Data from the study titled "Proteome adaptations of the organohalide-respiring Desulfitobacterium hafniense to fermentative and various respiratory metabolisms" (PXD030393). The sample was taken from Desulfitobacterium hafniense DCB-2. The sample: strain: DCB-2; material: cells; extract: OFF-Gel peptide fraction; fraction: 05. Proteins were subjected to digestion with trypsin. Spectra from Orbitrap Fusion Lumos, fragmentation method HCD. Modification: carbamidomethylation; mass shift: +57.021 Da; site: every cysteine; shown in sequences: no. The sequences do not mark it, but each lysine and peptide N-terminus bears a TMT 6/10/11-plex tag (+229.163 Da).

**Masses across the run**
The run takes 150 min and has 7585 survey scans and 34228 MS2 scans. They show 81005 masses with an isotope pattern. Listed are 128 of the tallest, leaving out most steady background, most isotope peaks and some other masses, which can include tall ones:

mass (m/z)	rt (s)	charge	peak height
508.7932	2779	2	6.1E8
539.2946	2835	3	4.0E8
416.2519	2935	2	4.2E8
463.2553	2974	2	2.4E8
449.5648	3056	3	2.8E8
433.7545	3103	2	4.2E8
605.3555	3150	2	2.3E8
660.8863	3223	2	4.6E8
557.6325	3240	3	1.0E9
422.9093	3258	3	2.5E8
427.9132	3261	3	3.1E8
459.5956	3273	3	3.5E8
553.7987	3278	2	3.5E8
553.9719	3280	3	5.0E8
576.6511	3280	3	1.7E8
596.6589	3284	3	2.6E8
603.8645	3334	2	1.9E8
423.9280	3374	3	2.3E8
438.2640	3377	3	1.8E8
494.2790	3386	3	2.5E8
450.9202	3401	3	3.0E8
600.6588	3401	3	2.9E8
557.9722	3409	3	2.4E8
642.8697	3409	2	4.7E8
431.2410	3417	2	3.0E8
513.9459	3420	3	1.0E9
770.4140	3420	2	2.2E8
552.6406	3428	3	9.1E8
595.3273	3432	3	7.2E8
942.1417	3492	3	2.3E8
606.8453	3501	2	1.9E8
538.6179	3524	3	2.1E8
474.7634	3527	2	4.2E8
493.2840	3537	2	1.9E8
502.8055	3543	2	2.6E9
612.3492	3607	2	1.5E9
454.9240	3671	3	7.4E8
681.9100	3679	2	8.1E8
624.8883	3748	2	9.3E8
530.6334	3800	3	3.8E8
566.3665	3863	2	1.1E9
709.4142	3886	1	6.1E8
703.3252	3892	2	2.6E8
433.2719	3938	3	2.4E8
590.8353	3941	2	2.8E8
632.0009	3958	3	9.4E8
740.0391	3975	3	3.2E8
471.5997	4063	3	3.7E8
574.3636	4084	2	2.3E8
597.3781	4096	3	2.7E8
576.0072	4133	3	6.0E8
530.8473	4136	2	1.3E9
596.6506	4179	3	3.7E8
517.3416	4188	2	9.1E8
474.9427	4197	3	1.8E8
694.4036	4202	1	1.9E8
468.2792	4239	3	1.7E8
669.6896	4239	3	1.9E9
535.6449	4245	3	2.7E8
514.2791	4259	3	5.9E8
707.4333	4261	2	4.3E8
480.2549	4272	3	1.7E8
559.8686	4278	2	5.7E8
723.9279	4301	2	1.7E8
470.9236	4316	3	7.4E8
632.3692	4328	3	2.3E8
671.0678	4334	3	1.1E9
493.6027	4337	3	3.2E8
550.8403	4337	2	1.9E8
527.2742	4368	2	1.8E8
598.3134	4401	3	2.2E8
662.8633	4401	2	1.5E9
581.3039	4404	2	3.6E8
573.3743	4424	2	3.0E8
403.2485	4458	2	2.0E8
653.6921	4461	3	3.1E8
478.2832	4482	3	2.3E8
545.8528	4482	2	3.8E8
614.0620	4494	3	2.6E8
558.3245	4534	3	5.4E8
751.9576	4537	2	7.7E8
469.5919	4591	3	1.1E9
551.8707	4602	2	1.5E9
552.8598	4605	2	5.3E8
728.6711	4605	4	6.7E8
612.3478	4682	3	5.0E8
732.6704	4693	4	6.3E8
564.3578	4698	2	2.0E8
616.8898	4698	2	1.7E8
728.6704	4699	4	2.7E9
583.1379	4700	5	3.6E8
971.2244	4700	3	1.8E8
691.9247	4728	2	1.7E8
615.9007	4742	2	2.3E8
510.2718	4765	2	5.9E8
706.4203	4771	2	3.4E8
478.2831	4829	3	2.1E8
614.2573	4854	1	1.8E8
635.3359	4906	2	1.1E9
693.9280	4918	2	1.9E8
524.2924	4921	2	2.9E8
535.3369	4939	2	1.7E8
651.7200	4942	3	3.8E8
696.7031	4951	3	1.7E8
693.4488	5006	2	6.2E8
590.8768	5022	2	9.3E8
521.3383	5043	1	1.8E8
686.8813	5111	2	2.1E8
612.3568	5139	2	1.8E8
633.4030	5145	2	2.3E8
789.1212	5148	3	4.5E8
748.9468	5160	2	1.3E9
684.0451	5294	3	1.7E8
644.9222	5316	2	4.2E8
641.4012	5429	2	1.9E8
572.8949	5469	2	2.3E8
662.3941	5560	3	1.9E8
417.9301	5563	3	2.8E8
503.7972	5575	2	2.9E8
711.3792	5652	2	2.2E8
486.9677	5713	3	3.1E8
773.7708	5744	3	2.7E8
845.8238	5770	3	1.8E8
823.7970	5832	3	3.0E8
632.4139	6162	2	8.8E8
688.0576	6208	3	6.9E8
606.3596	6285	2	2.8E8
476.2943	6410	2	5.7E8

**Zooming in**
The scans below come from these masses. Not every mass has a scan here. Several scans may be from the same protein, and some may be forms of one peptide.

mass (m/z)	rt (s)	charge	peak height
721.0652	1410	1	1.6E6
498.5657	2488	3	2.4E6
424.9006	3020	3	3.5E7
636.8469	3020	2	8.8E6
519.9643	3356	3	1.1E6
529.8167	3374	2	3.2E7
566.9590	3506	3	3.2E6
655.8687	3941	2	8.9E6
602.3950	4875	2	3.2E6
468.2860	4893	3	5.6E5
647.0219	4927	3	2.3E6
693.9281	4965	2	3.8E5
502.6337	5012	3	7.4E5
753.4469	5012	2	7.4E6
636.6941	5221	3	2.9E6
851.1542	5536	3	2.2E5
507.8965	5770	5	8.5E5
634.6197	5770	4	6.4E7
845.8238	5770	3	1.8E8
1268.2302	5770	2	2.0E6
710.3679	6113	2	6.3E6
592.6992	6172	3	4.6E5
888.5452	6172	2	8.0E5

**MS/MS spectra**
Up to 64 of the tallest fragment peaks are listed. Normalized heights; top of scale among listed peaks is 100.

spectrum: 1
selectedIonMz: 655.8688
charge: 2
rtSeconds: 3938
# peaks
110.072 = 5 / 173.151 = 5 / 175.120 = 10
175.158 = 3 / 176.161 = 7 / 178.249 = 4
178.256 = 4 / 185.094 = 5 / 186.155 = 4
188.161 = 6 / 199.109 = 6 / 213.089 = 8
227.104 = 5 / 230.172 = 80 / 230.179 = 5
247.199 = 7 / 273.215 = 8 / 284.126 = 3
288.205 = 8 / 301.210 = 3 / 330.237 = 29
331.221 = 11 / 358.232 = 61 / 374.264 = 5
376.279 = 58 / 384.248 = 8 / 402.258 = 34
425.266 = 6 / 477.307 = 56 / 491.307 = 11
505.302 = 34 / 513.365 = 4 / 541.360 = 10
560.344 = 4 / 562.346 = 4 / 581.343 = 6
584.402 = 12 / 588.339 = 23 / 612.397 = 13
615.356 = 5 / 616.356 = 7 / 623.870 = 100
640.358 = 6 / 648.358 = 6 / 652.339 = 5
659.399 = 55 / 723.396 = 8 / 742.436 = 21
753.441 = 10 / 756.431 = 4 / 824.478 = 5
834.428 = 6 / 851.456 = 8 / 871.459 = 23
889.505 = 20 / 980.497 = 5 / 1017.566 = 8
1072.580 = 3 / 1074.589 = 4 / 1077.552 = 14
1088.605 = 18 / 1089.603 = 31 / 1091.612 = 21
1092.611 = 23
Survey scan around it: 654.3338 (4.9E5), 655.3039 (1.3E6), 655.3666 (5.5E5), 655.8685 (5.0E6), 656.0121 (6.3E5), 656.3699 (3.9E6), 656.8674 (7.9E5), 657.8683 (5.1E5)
Leading candidate: QFM(ox)PADK, 0.99
Peak identities: tag ion at 230.172, PAD internal at 284.126, a1 at 330.237, b1 at 358.232, y1 at 376.279, a2 at 477.307, y2 at 491.307, b2 at 505.302, y3 at 562.346, b3-CH4SO at 588.339, precursor-CH4SO^2+ at 623.870, b3 at 652.339, y4 at 659.399, y5-CH4SO at 742.436, b5-CH4SO at 756.431, b6-CH4SO at 871.459, y6-CH4SO at 889.505

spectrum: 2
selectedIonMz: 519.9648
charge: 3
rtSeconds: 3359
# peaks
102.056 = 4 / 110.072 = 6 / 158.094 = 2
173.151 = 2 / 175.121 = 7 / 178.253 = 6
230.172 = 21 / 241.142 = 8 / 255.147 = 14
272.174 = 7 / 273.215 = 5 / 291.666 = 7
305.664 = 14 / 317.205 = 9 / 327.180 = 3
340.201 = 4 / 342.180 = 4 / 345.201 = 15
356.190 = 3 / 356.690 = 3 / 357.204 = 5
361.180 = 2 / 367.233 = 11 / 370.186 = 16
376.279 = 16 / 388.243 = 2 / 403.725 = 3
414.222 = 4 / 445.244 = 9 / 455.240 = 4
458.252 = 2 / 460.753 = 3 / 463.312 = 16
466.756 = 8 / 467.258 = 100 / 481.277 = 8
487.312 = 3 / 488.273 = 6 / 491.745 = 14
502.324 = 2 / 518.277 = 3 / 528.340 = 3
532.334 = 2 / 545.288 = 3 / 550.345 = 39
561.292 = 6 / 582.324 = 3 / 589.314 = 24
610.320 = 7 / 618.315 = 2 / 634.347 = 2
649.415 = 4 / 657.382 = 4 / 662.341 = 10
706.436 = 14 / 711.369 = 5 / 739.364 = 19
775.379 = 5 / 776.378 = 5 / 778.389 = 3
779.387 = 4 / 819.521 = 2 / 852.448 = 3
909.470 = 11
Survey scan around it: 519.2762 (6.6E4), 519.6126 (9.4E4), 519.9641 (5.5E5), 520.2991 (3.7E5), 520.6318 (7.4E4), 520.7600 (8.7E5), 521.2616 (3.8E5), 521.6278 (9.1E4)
Leading candidate: HNEELGVSSK, 0.99
Peak identities: immonium E at 102.056, immonium H at 110.072, tag ion at 230.172, b2^2+ at 241.142, b3^2+ at 305.664, b4-H2O^2+ at 361.180, b1 at 367.233, b4^2+ at 370.186, y1 at 376.279, b6^2+ at 455.240, y2 at 463.312, b2 at 481.277, y3-H2O at 532.334, y3 at 550.345, a3 at 582.324, b3 at 610.320, y4 at 649.415, y5 at 706.436, a4 at 711.369, b4 at 739.364, y6 at 819.521, b5 at 852.448, b6 at 909.470

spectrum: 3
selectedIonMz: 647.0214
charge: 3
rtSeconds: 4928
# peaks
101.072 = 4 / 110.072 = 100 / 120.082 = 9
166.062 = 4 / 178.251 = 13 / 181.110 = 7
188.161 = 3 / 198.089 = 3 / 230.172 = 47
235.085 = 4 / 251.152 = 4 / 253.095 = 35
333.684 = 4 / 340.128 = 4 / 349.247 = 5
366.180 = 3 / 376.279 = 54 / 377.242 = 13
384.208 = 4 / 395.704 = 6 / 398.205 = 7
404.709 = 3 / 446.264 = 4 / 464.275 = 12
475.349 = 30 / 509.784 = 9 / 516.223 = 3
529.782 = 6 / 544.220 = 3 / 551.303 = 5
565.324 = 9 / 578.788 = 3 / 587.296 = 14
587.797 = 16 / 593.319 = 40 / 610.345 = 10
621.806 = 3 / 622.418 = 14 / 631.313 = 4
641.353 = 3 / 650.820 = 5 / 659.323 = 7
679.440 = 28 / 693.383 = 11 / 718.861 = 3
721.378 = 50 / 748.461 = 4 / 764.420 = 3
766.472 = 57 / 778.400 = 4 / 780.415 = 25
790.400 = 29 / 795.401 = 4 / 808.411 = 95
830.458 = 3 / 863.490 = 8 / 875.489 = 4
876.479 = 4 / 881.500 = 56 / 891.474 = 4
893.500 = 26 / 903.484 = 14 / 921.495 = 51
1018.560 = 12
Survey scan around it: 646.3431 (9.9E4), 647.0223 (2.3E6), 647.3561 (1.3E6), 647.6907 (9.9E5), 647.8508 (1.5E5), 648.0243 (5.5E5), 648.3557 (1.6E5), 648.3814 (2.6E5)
Leading candidate: FEVYLHEVMEGK, 0.80
Peak identities: immonium H at 110.072, immonium F at 120.082, tag ion at 230.172, a1 at 349.247, HEV internal at 366.180, y1 at 376.279, b1 at 377.242, b6^2+ at 509.784, y7^2+ at 529.782, y4 at 693.383, b5-H2O at 863.490, b5 at 881.500, y6-H2O at 903.484, y6 at 921.495, b6 at 1018.560

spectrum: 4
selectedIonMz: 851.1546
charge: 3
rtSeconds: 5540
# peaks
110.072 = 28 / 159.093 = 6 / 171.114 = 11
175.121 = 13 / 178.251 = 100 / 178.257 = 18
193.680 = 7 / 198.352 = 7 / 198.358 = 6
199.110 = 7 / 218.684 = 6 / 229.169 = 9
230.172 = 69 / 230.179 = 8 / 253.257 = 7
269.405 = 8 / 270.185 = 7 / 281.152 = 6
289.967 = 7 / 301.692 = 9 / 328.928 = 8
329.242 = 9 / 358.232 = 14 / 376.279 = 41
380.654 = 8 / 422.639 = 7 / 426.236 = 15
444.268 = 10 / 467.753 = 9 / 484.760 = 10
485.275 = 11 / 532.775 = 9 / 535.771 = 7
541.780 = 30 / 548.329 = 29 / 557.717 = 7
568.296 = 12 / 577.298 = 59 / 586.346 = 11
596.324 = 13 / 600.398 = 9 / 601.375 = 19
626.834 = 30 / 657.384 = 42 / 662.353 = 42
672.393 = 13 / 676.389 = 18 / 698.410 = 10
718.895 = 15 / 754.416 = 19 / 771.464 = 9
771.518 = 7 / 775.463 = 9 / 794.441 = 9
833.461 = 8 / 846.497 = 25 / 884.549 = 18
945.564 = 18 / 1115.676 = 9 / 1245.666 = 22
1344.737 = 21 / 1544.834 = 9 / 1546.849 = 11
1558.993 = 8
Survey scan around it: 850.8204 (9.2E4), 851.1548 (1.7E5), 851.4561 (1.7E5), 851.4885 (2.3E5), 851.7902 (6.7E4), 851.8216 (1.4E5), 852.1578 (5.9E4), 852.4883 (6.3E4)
Leading candidate: not identified

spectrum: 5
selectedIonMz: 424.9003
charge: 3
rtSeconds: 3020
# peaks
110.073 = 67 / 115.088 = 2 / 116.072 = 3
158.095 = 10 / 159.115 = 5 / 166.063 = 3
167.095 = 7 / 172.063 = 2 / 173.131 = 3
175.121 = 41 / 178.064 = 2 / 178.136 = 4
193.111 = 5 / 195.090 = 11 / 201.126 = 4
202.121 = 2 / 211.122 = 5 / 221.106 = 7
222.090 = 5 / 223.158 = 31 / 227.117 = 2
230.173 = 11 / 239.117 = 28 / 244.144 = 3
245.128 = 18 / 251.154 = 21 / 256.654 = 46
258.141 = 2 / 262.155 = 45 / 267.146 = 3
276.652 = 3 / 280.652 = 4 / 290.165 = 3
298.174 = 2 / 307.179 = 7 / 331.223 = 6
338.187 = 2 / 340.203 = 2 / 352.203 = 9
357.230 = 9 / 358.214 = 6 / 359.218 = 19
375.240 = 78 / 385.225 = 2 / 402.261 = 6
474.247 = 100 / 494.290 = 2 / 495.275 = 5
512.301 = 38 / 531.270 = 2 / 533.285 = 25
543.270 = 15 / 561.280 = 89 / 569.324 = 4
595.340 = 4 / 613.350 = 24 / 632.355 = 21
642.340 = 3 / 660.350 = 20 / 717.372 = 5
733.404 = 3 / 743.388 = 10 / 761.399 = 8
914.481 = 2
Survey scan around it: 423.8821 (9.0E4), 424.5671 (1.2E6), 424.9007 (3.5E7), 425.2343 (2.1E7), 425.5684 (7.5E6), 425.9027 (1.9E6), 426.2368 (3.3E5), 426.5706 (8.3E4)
Leading candidate: EDSVTHISR, 0.99
Peak identities: immonium H at 110.073, y1-NH3 at 158.095, VT-CO internal at 173.131, y1 at 175.121, VT internal at 201.126, TH-CO internal at 211.122, TH-H2O internal at 221.106, HI-CO internal at 223.158, tag ion at 230.173, TH internal at 239.117, y2-H2O at 244.144, y2-NH3 at 245.128, HI internal at 251.154, y4^2+ at 256.654, y2 at 262.155, y5-H2O^2+ at 298.174, y5^2+ at 307.179, a1 at 331.223, VTH internal at 338.187, THI internal at 352.203, y3-H2O at 357.230, y3-NH3 at 358.214, b1 at 359.218, y3 at 375.240, b2 at 474.247, y4-H2O at 494.290, y4-NH3 at 495.275, y4 at 512.301, a3 at 533.285, b3-H2O at 543.270, b3 at 561.280, y5-H2O at 595.340, y5 at 613.350, a4 at 632.355, b4-H2O at 642.340, b4 at 660.350, a5 at 733.404, b5-H2O at 743.388, b5 at 761.399, y8 at 914.481

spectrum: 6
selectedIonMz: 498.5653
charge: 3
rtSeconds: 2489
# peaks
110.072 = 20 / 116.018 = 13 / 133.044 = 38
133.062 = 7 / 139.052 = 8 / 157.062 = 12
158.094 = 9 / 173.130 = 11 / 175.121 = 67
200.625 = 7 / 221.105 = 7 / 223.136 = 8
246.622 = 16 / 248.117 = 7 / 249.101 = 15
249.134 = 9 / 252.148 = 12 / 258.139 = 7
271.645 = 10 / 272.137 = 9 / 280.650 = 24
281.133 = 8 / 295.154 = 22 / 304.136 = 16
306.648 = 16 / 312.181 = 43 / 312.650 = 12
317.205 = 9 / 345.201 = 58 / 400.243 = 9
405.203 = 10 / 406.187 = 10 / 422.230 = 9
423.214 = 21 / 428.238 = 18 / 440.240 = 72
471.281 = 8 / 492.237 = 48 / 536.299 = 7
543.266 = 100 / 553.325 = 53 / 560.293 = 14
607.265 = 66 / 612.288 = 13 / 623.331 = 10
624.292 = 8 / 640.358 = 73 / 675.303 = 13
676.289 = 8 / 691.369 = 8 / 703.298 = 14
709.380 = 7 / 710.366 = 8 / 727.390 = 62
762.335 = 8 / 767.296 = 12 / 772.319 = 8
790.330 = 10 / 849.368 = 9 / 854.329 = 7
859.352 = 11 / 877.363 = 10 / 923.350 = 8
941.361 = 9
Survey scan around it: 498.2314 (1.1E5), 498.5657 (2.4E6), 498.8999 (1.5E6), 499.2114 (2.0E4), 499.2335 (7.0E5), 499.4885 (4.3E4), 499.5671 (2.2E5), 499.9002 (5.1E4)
Leading candidate: DM(ox)DCSSLQHR, 0.99
Peak identities: immonium H at 110.072, immonium C(cam) at 133.044, y1-NH3 at 158.094, y1 at 175.121, y2-NH3 at 295.154, y2 at 312.181, a1 at 317.205, b1 at 345.201, y3-H2O at 422.230, y3-NH3 at 423.214, b2-CH4SO at 428.238, y3 at 440.240, b2 at 492.237, y4-NH3 at 536.299, b3-CH4SO at 543.266, y4 at 553.325, b3 at 607.265, y5-NH3 at 623.331, y5 at 640.358, b4-CH4SO at 703.298, y6-H2O at 709.380, y6-NH3 at 710.366, y6 at 727.390, b4 at 767.296, b5-CH4SO at 790.330, b5 at 854.329, b6-CH4SO at 877.363, b6-H2O at 923.350, b6 at 941.361

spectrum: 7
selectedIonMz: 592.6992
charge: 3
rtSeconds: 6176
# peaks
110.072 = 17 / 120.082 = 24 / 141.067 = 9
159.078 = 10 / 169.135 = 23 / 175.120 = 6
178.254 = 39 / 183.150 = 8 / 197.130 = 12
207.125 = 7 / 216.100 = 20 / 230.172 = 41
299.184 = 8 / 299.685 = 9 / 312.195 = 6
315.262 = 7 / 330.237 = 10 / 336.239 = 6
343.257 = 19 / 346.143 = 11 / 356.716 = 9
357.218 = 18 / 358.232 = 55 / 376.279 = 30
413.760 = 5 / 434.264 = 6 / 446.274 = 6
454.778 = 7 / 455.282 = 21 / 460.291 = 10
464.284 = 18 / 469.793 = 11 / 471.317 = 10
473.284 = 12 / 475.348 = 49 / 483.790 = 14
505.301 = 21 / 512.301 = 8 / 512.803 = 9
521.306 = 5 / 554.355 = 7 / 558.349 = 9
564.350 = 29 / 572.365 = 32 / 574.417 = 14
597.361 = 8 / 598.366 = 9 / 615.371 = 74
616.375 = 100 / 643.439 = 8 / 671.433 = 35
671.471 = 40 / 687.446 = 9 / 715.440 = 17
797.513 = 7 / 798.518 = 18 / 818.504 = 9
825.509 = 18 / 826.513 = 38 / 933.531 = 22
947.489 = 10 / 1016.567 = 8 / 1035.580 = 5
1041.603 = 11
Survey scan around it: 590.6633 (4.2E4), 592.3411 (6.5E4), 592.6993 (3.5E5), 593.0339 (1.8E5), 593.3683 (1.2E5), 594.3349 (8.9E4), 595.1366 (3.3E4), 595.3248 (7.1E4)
Leading candidate: IQTVFDTAPVVK, 0.99
Peak identities: immonium F at 120.082, tag ion at 230.172, a1 at 315.262, y4^2+ at 336.239, b1 at 343.257, y1 at 376.279, b2 at 471.317, y2 at 475.348, b3-H2O at 554.355, b3 at 572.365, y3 at 574.417, a4 at 643.439, b4 at 671.433, y4 at 671.471, b5 at 818.504, b6 at 933.531, b7-H2O at 1016.567

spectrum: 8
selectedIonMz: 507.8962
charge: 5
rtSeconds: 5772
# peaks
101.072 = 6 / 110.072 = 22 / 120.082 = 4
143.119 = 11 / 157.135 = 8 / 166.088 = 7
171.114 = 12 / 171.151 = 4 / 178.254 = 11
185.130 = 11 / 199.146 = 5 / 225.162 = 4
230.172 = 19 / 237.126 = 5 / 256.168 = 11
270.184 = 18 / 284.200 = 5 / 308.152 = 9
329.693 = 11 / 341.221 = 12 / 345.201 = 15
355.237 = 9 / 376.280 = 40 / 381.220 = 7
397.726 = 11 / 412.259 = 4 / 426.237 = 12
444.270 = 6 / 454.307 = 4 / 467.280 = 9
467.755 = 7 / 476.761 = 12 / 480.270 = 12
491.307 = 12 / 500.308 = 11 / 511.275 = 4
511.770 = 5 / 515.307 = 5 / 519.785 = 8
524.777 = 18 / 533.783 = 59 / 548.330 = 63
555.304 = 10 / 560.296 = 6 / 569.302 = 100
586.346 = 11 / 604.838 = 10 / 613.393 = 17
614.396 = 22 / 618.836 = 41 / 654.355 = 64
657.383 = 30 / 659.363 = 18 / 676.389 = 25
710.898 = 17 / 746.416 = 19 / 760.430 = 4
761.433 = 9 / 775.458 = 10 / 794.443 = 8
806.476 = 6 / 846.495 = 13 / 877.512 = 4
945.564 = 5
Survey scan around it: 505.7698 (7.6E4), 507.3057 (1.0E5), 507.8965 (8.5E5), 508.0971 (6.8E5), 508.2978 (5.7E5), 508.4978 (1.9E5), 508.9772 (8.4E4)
Leading candidate: VDAAAHGTNAVAIAVVAVQGDK, 0.99
Peak identities: immonium Q at 101.072, immonium H at 110.072, AV-CO internal at 143.119, AI-CO internal at 157.135, AV internal at 171.114, VV-CO internal at 171.151, AI internal at 185.130, VV internal at 199.146, tag ion at 230.172, AIA internal at 256.168, AVV internal at 270.184, VAI internal at 284.200, y4-H2O^2+ at 329.693, AVVA internal at 341.221, AVAI internal at 355.237, y1 at 376.280, b6^2+ at 397.726, b7^2+ at 426.237, b2 at 444.270, b8-H2O^2+ at 467.755, b8^2+ at 476.761, y2 at 491.307, b3 at 515.307, b9-H2O^2+ at 524.777, b9^2+ at 533.783, y3 at 548.330, b10-H2O^2+ at 560.296, b10^2+ at 569.302, b4 at 586.346, b11^2+ at 618.836, b12^2+ at 654.355, b5 at 657.383, y4-NH3 at 659.363, y4 at 676.389, b13^2+ at 710.898, b14^2+ at 746.416, y5 at 775.458, b6 at 794.443, y6 at 846.495, y7 at 945.564

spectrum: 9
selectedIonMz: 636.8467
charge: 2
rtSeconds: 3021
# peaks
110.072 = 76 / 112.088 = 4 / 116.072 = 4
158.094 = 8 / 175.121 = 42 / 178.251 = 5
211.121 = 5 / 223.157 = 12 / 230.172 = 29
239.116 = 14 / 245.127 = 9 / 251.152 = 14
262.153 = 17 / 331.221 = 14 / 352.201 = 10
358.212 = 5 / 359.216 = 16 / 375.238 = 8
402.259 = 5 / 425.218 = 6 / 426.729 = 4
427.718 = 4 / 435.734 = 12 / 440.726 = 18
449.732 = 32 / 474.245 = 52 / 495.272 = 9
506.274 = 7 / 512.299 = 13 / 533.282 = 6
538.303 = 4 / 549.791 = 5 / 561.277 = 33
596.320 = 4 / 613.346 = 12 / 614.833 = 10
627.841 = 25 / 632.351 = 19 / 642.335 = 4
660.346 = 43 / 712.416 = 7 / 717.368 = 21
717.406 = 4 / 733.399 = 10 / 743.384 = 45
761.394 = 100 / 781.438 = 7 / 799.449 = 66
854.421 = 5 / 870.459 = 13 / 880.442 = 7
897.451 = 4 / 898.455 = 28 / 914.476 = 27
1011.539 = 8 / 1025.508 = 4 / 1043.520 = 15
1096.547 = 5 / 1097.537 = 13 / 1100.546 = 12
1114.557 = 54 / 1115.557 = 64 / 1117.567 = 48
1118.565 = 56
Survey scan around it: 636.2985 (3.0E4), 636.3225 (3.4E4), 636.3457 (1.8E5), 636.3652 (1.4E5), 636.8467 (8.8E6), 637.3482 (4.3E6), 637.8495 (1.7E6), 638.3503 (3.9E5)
The same neutral mass as scan 5, at another charge and at about the same time. The peaks in common include that scan's b4, b5, y1, y2, y3, y4, y5 and y8.
Leading candidate: EDSVTHISR, 0.99
Peak identities: immonium H at 110.072, immonium R-NH3 at 112.088, y1-NH3 at 158.094, y1 at 175.121, TH-CO internal at 211.121, HI-CO internal at 223.157, tag ion at 230.172, TH internal at 239.116, y2-NH3 at 245.127, HI internal at 251.152, y2 at 262.153, a1 at 331.221, THI internal at 352.201, y3-NH3 at 358.212, b1 at 359.216, y3 at 375.238, SVTH internal at 425.218, b6-H2O^2+ at 440.726, b6^2+ at 449.732, b2 at 474.245, y4-NH3 at 495.272, b7^2+ at 506.274, y4 at 512.299, a3 at 533.282, b8^2+ at 549.791, b3 at 561.277, y5-NH3 at 596.320, y5 at 613.346, precursor-H2O^2+ at 627.841, a4 at 632.351, b4-H2O at 642.335, b4 at 660.346, y6 at 712.416, a5 at 733.399, b5-H2O at 743.384, b5 at 761.394, y7-H2O at 781.438, y7 at 799.449, a6 at 870.459, b6-H2O at 880.442, y8-NH3 at 897.451, b6 at 898.455, y8 at 914.476, b7 at 1011.539

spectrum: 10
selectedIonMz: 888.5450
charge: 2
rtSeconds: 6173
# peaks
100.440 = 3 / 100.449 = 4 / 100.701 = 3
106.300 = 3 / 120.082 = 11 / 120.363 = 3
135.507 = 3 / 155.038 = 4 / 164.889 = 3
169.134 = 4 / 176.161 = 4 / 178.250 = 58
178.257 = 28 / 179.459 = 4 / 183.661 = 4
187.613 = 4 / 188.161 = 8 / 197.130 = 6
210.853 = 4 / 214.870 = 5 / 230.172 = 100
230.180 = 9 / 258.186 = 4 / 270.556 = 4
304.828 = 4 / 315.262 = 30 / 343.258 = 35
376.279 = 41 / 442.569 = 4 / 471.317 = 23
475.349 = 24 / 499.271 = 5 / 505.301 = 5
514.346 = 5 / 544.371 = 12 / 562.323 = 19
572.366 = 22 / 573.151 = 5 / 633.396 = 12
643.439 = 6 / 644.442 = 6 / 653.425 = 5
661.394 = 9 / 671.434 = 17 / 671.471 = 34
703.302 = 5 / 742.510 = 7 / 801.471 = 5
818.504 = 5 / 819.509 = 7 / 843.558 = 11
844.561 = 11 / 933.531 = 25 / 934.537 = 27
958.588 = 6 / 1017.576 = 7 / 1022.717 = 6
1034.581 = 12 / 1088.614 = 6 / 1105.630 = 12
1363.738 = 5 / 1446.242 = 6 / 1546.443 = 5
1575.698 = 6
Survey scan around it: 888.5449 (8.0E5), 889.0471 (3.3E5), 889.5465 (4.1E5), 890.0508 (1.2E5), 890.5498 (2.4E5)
The same neutral mass as scan 7, in a different charge state and at about the same time. Recurring here: that scan's b2, b3, b4, b5, b6, y1, y2 and y4.
Leading candidate: IQTVFDTAPVVK, 0.99
Peak identities: immonium F at 120.082, PV-CO internal at 169.134, PV internal at 197.130, tag ion at 230.172, a1 at 315.262, b1 at 343.258, y1 at 376.279, b2 at 471.317, y2 at 475.349, a3 at 544.371, b3 at 572.366, a4 at 643.439, b4-H2O at 653.425, b4 at 671.434, y4 at 671.471, y5 at 742.510, b5-NH3 at 801.471, b5 at 818.504, y6 at 843.558, y6 13C at 844.561, b6 at 933.531, b6 13C at 934.537, y7 at 958.588, b7 at 1034.581

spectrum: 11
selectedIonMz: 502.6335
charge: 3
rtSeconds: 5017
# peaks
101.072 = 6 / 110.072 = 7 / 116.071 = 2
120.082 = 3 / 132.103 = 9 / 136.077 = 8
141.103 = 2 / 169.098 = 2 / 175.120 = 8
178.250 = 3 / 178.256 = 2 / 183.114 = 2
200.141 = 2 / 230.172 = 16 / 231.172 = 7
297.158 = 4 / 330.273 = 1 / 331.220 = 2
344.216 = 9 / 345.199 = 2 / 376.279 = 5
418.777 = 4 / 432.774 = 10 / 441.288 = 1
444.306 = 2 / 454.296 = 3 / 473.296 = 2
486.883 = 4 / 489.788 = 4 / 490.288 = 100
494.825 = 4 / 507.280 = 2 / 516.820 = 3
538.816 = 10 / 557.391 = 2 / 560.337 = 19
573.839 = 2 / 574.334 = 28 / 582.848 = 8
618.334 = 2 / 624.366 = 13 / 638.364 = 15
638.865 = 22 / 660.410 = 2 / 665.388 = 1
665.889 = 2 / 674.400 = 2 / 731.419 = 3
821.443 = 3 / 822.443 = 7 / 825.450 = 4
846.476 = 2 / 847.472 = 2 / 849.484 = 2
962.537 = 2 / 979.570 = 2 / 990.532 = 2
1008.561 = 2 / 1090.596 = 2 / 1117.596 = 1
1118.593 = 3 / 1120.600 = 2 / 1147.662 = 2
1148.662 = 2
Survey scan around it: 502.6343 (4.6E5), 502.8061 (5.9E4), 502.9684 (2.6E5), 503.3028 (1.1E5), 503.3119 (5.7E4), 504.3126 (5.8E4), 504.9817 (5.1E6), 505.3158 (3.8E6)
Leading candidate: NYKDPAQVL, 0.99
Peak identities: immonium Q at 101.072, y1 at 132.103, immonium Y at 136.077, PA-CO internal at 141.103, PA internal at 169.098, tag ion at 230.172, y2 at 231.172, PAQ internal at 297.158, b1 at 344.216, b3^2+ at 432.774, KD internal at 473.296, b4^2+ at 490.288, b2 at 507.280, b5^2+ at 538.816, b6^2+ at 574.334, b7^2+ at 638.364, b7^2+ 13C at 638.865, b4-NH3 at 962.537, b4 at 979.570, b6 at 1147.662, b6 13C at 1148.662

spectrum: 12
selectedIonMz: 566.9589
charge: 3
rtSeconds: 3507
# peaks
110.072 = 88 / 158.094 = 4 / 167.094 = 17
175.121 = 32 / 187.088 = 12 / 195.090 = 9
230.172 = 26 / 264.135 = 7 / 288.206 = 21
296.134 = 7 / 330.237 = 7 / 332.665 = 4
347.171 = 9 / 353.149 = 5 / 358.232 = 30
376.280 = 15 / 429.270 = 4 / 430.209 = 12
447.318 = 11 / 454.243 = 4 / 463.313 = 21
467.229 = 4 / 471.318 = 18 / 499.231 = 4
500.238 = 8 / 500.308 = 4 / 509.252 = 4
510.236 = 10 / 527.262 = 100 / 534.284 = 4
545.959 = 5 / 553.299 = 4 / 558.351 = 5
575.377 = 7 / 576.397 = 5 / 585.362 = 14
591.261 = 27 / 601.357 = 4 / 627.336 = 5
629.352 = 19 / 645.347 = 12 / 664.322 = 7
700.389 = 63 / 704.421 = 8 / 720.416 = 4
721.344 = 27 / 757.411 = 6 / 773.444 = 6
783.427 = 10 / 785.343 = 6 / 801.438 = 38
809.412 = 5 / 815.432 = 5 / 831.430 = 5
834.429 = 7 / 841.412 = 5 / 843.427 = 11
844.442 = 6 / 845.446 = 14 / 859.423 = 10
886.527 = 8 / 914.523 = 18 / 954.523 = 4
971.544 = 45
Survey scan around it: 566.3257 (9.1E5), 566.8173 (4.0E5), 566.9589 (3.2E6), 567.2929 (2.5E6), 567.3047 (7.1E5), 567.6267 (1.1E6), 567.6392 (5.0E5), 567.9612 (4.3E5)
Leading candidate: QLNDTLGHPM(ox)GDR, 0.99
Peak identities: immonium H at 110.072, y1-NH3 at 158.094, GH-CO internal at 167.094, y1 at 175.121, GH internal at 195.090, tag ion at 230.172, y5-CH4SO^2+ at 264.135, y5^2+ at 296.134, a1 at 330.237, y3 at 347.171, b1 at 358.232, y4-CH4SO at 430.209, b2 at 471.318, y9^2+ at 500.238, y5-CH4SO at 527.262, b3 at 585.362, y5 at 591.261, y6-CH4SO at 664.322, b4 at 700.389, y7-CH4SO at 721.344, a5 at 773.444, b5-H2O at 783.427, y7 at 785.343, b5 at 801.438, y8-CH4SO at 834.429, a6 at 886.527, b6 at 914.523, b7-NH3 at 954.523, b7 at 971.544

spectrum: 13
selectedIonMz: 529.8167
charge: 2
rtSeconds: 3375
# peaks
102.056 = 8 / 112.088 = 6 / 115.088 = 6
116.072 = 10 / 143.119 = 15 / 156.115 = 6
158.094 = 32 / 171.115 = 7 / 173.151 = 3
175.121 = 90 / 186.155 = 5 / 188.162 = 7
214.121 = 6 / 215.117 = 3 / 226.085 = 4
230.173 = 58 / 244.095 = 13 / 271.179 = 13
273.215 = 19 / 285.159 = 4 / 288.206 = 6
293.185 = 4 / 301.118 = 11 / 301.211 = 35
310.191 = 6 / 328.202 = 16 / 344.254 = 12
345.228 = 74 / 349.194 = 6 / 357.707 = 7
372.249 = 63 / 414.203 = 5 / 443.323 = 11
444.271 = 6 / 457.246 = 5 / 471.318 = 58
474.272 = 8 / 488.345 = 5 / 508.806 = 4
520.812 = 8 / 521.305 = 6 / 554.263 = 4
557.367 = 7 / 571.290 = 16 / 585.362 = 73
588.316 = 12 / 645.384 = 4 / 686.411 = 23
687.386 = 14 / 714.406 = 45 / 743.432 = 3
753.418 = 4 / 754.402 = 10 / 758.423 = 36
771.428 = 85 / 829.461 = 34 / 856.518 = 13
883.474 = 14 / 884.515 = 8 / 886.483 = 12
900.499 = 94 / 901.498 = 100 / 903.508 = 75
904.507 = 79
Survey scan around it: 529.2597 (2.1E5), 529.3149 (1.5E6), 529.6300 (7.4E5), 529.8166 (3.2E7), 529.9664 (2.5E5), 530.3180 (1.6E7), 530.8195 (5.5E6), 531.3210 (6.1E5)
Leading candidate: AAVNEGLR, 0.99
Peak identities: immonium E at 102.056, immonium R-NH3 at 112.088, AV-CO internal at 143.119, y1-NH3 at 158.094, AV internal at 171.115, y1 at 175.121, VN internal at 214.121, NE-H2O internal at 226.085, tag ion at 230.173, NE internal at 244.095, y2-NH3 at 271.179, a1 at 273.215, AVN internal at 285.159, y2 at 288.206, NEG internal at 301.118, b1 at 301.211, y3-NH3 at 328.202, a2 at 344.254, y3 at 345.228, b2 at 372.249, AVNE internal at 414.203, a3 at 443.323, y4-NH3 at 457.246, b3 at 471.318, y4 at 474.272, precursor-H2O^2+ at 520.812, precursor-NH3^2+ at 521.305, a4 at 557.367, y5-NH3 at 571.290, b4 at 585.362, y5 at 588.316, a5 at 686.411, y6 at 687.386, b5 at 714.406, a6 at 743.432, b6-H2O at 753.418, b6-NH3 at 754.402, y7 at 758.423, b6 at 771.428, a7 at 856.518, b7 at 884.515

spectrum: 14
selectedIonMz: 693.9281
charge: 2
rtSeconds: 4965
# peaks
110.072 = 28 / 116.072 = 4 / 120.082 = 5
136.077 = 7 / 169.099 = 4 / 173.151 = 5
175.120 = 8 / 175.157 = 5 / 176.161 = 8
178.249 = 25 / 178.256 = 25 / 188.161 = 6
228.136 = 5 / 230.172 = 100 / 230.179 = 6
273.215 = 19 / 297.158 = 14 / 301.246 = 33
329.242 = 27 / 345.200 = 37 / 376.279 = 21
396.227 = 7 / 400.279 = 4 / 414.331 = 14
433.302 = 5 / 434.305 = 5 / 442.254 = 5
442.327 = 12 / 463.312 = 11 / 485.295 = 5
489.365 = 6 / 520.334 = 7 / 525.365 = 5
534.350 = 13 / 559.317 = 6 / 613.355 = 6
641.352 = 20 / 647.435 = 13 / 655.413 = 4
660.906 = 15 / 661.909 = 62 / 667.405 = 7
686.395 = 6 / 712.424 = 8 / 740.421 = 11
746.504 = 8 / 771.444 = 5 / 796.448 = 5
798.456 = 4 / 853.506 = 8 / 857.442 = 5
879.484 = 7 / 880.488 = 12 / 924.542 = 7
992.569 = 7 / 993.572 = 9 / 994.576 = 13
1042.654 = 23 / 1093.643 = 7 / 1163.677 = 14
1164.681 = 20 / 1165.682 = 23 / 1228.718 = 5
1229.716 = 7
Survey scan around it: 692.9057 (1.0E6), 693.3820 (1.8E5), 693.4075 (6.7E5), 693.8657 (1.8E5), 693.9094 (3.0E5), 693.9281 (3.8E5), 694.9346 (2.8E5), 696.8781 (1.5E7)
Leading candidate: DPAQVLASK, 0.99
Peak identities: tag ion at 230.172, PAQ internal at 297.158, b1 at 345.200, y1 at 376.279, PAQV internal at 396.227, b2 at 442.254, y2 at 463.312, a3 at 485.295, y3 at 534.350, a4 at 613.355, b4 at 641.352, y4 at 647.435, a5 at 712.424, b5 at 740.421, y5 at 746.504, b6 at 853.506, b7 at 924.542, b8-H2O at 993.572, y8 at 1042.654

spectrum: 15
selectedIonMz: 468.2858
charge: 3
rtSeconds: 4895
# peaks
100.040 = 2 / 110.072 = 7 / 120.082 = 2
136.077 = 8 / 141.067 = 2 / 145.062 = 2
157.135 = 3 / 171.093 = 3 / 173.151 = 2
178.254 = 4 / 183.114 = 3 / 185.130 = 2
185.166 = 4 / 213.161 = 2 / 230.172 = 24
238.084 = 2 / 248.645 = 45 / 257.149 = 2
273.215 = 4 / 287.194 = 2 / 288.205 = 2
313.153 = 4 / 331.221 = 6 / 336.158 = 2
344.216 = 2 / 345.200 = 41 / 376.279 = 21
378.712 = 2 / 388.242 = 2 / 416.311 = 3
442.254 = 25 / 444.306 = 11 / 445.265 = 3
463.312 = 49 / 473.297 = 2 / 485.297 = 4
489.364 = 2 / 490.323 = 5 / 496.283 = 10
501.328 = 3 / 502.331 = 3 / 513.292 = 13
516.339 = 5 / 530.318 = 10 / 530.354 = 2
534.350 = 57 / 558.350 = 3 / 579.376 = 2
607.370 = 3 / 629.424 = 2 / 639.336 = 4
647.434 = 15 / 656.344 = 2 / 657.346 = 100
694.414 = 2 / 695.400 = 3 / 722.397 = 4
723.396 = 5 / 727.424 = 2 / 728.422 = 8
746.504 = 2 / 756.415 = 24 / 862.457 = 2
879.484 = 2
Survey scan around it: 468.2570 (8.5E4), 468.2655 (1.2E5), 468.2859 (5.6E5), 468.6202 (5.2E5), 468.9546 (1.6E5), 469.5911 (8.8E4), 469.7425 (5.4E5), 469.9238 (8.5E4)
Leading candidate: not identified

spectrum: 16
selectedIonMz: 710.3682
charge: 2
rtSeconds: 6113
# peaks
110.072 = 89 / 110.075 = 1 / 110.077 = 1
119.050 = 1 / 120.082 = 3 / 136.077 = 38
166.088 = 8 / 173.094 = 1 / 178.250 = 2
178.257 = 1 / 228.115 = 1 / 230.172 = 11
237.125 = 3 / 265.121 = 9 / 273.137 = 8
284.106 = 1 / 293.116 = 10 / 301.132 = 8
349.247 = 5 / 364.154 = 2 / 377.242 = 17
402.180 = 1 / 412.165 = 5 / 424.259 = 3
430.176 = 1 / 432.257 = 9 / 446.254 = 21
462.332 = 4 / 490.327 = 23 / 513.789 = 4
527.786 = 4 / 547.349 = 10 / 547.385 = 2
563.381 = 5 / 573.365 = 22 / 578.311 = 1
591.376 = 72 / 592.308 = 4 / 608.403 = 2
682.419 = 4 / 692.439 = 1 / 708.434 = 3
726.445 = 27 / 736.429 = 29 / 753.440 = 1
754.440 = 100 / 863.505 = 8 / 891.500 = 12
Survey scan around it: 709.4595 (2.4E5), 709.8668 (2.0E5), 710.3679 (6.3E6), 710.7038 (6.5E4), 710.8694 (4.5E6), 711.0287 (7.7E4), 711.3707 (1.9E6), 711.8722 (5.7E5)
Leading candidate: FLTYHYEAF, 0.99
Peak identities: immonium H at 110.072, immonium F at 120.082, immonium Y at 136.077, y1 at 166.088, tag ion at 230.172, y2 at 237.125, TY internal at 265.121, YH-CO internal at 273.137, YE internal at 293.116, YH internal at 301.132, a1 at 349.247, YEA internal at 364.154, b1 at 377.242, TYH internal at 402.180, HYE-H2O internal at 412.165, HYE internal at 430.176, b5^2+ at 446.254, a2 at 462.332, b2 at 490.327, b6^2+ at 527.786, a3 at 563.381, b3-H2O at 573.365, b3 at 591.376, b7^2+ at 592.308, a4 at 726.445, b4-H2O at 736.429, b4 at 754.440, a5 at 863.505, b5 at 891.500

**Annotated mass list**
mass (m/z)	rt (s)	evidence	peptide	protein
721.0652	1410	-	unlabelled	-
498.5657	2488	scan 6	DM(ox)DCSSLQHR	ABC transporter related (B8G1N5)
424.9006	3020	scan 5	EDSVTHISR	Putative signal transduction protein with CBS and DRTGG domains (B8FTK3)
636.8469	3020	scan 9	EDSVTHISR	Putative signal transduction protein with CBS and DRTGG domains (B8FTK3)
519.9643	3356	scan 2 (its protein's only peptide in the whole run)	HNEELGVSSK	Uncharacterized protein (B8FWC4) (rests on one peptide)
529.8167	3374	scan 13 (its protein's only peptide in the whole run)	AAVNEGLR	Nucleoid-associated protein Dhaf_0051 (B8FY15) (rests on one peptide)
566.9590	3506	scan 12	QLNDTLGHPM(ox)GDR	Diguanylate cyclase (B8G2F8)
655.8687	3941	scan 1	QFM(ox)PADK	Uncharacterized protein (B8FRH6)
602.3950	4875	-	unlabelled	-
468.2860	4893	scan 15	unlabelled	-
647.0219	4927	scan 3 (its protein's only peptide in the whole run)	FEVYLHEVMEGK (uncertain)	Stage 0 sporulation protein A homolog (B8FPK7), if the peptide is right (rests on one peptide)
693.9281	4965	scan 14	DPAQVLASK	Uncharacterized protein (B8FRH6)
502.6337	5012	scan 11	NYKDPAQVL	Uncharacterized protein (B8FRH6)
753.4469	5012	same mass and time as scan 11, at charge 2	NYKDPAQVL	Uncharacterized protein (B8FRH6)
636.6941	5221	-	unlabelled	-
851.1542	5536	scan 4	unlabelled	-
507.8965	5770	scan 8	VDAAAHGTNAVAIAVVAVQGDK	Uncharacterized protein (B8FRH6)
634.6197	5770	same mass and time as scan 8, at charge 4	VDAAAHGTNAVAIAVVAVQGDK	Uncharacterized protein (B8FRH6)
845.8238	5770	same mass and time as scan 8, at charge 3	VDAAAHGTNAVAIAVVAVQGDK	Uncharacterized protein (B8FRH6)
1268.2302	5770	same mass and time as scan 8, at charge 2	VDAAAHGTNAVAIAVVAVQGDK	Uncharacterized protein (B8FRH6)
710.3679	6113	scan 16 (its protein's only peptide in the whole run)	FLTYHYEAF	GmrSD restriction endonucleases N-terminal domain-containing protein (B8FVS2) (rests on one peptide)
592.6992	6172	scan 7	IQTVFDTAPVVK	ABC transporter related (B8G1N5)
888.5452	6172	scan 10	IQTVFDTAPVVK	ABC transporter related (B8G1N5)

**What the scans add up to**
- Scans 1, 8, 11 and 14: 4 peptides of Uncharacterized protein (Dhaf_3720, B8FRH6). These scans cover residues 41-62, 72-78 and 92-103 of its 183 residues.
- Scans 6, 7 and 10: 2 peptides of ABC transporter related (Dhaf_0341, B8G1N5). These scans cover residues 321-332 and 337-346 of its 592 residues.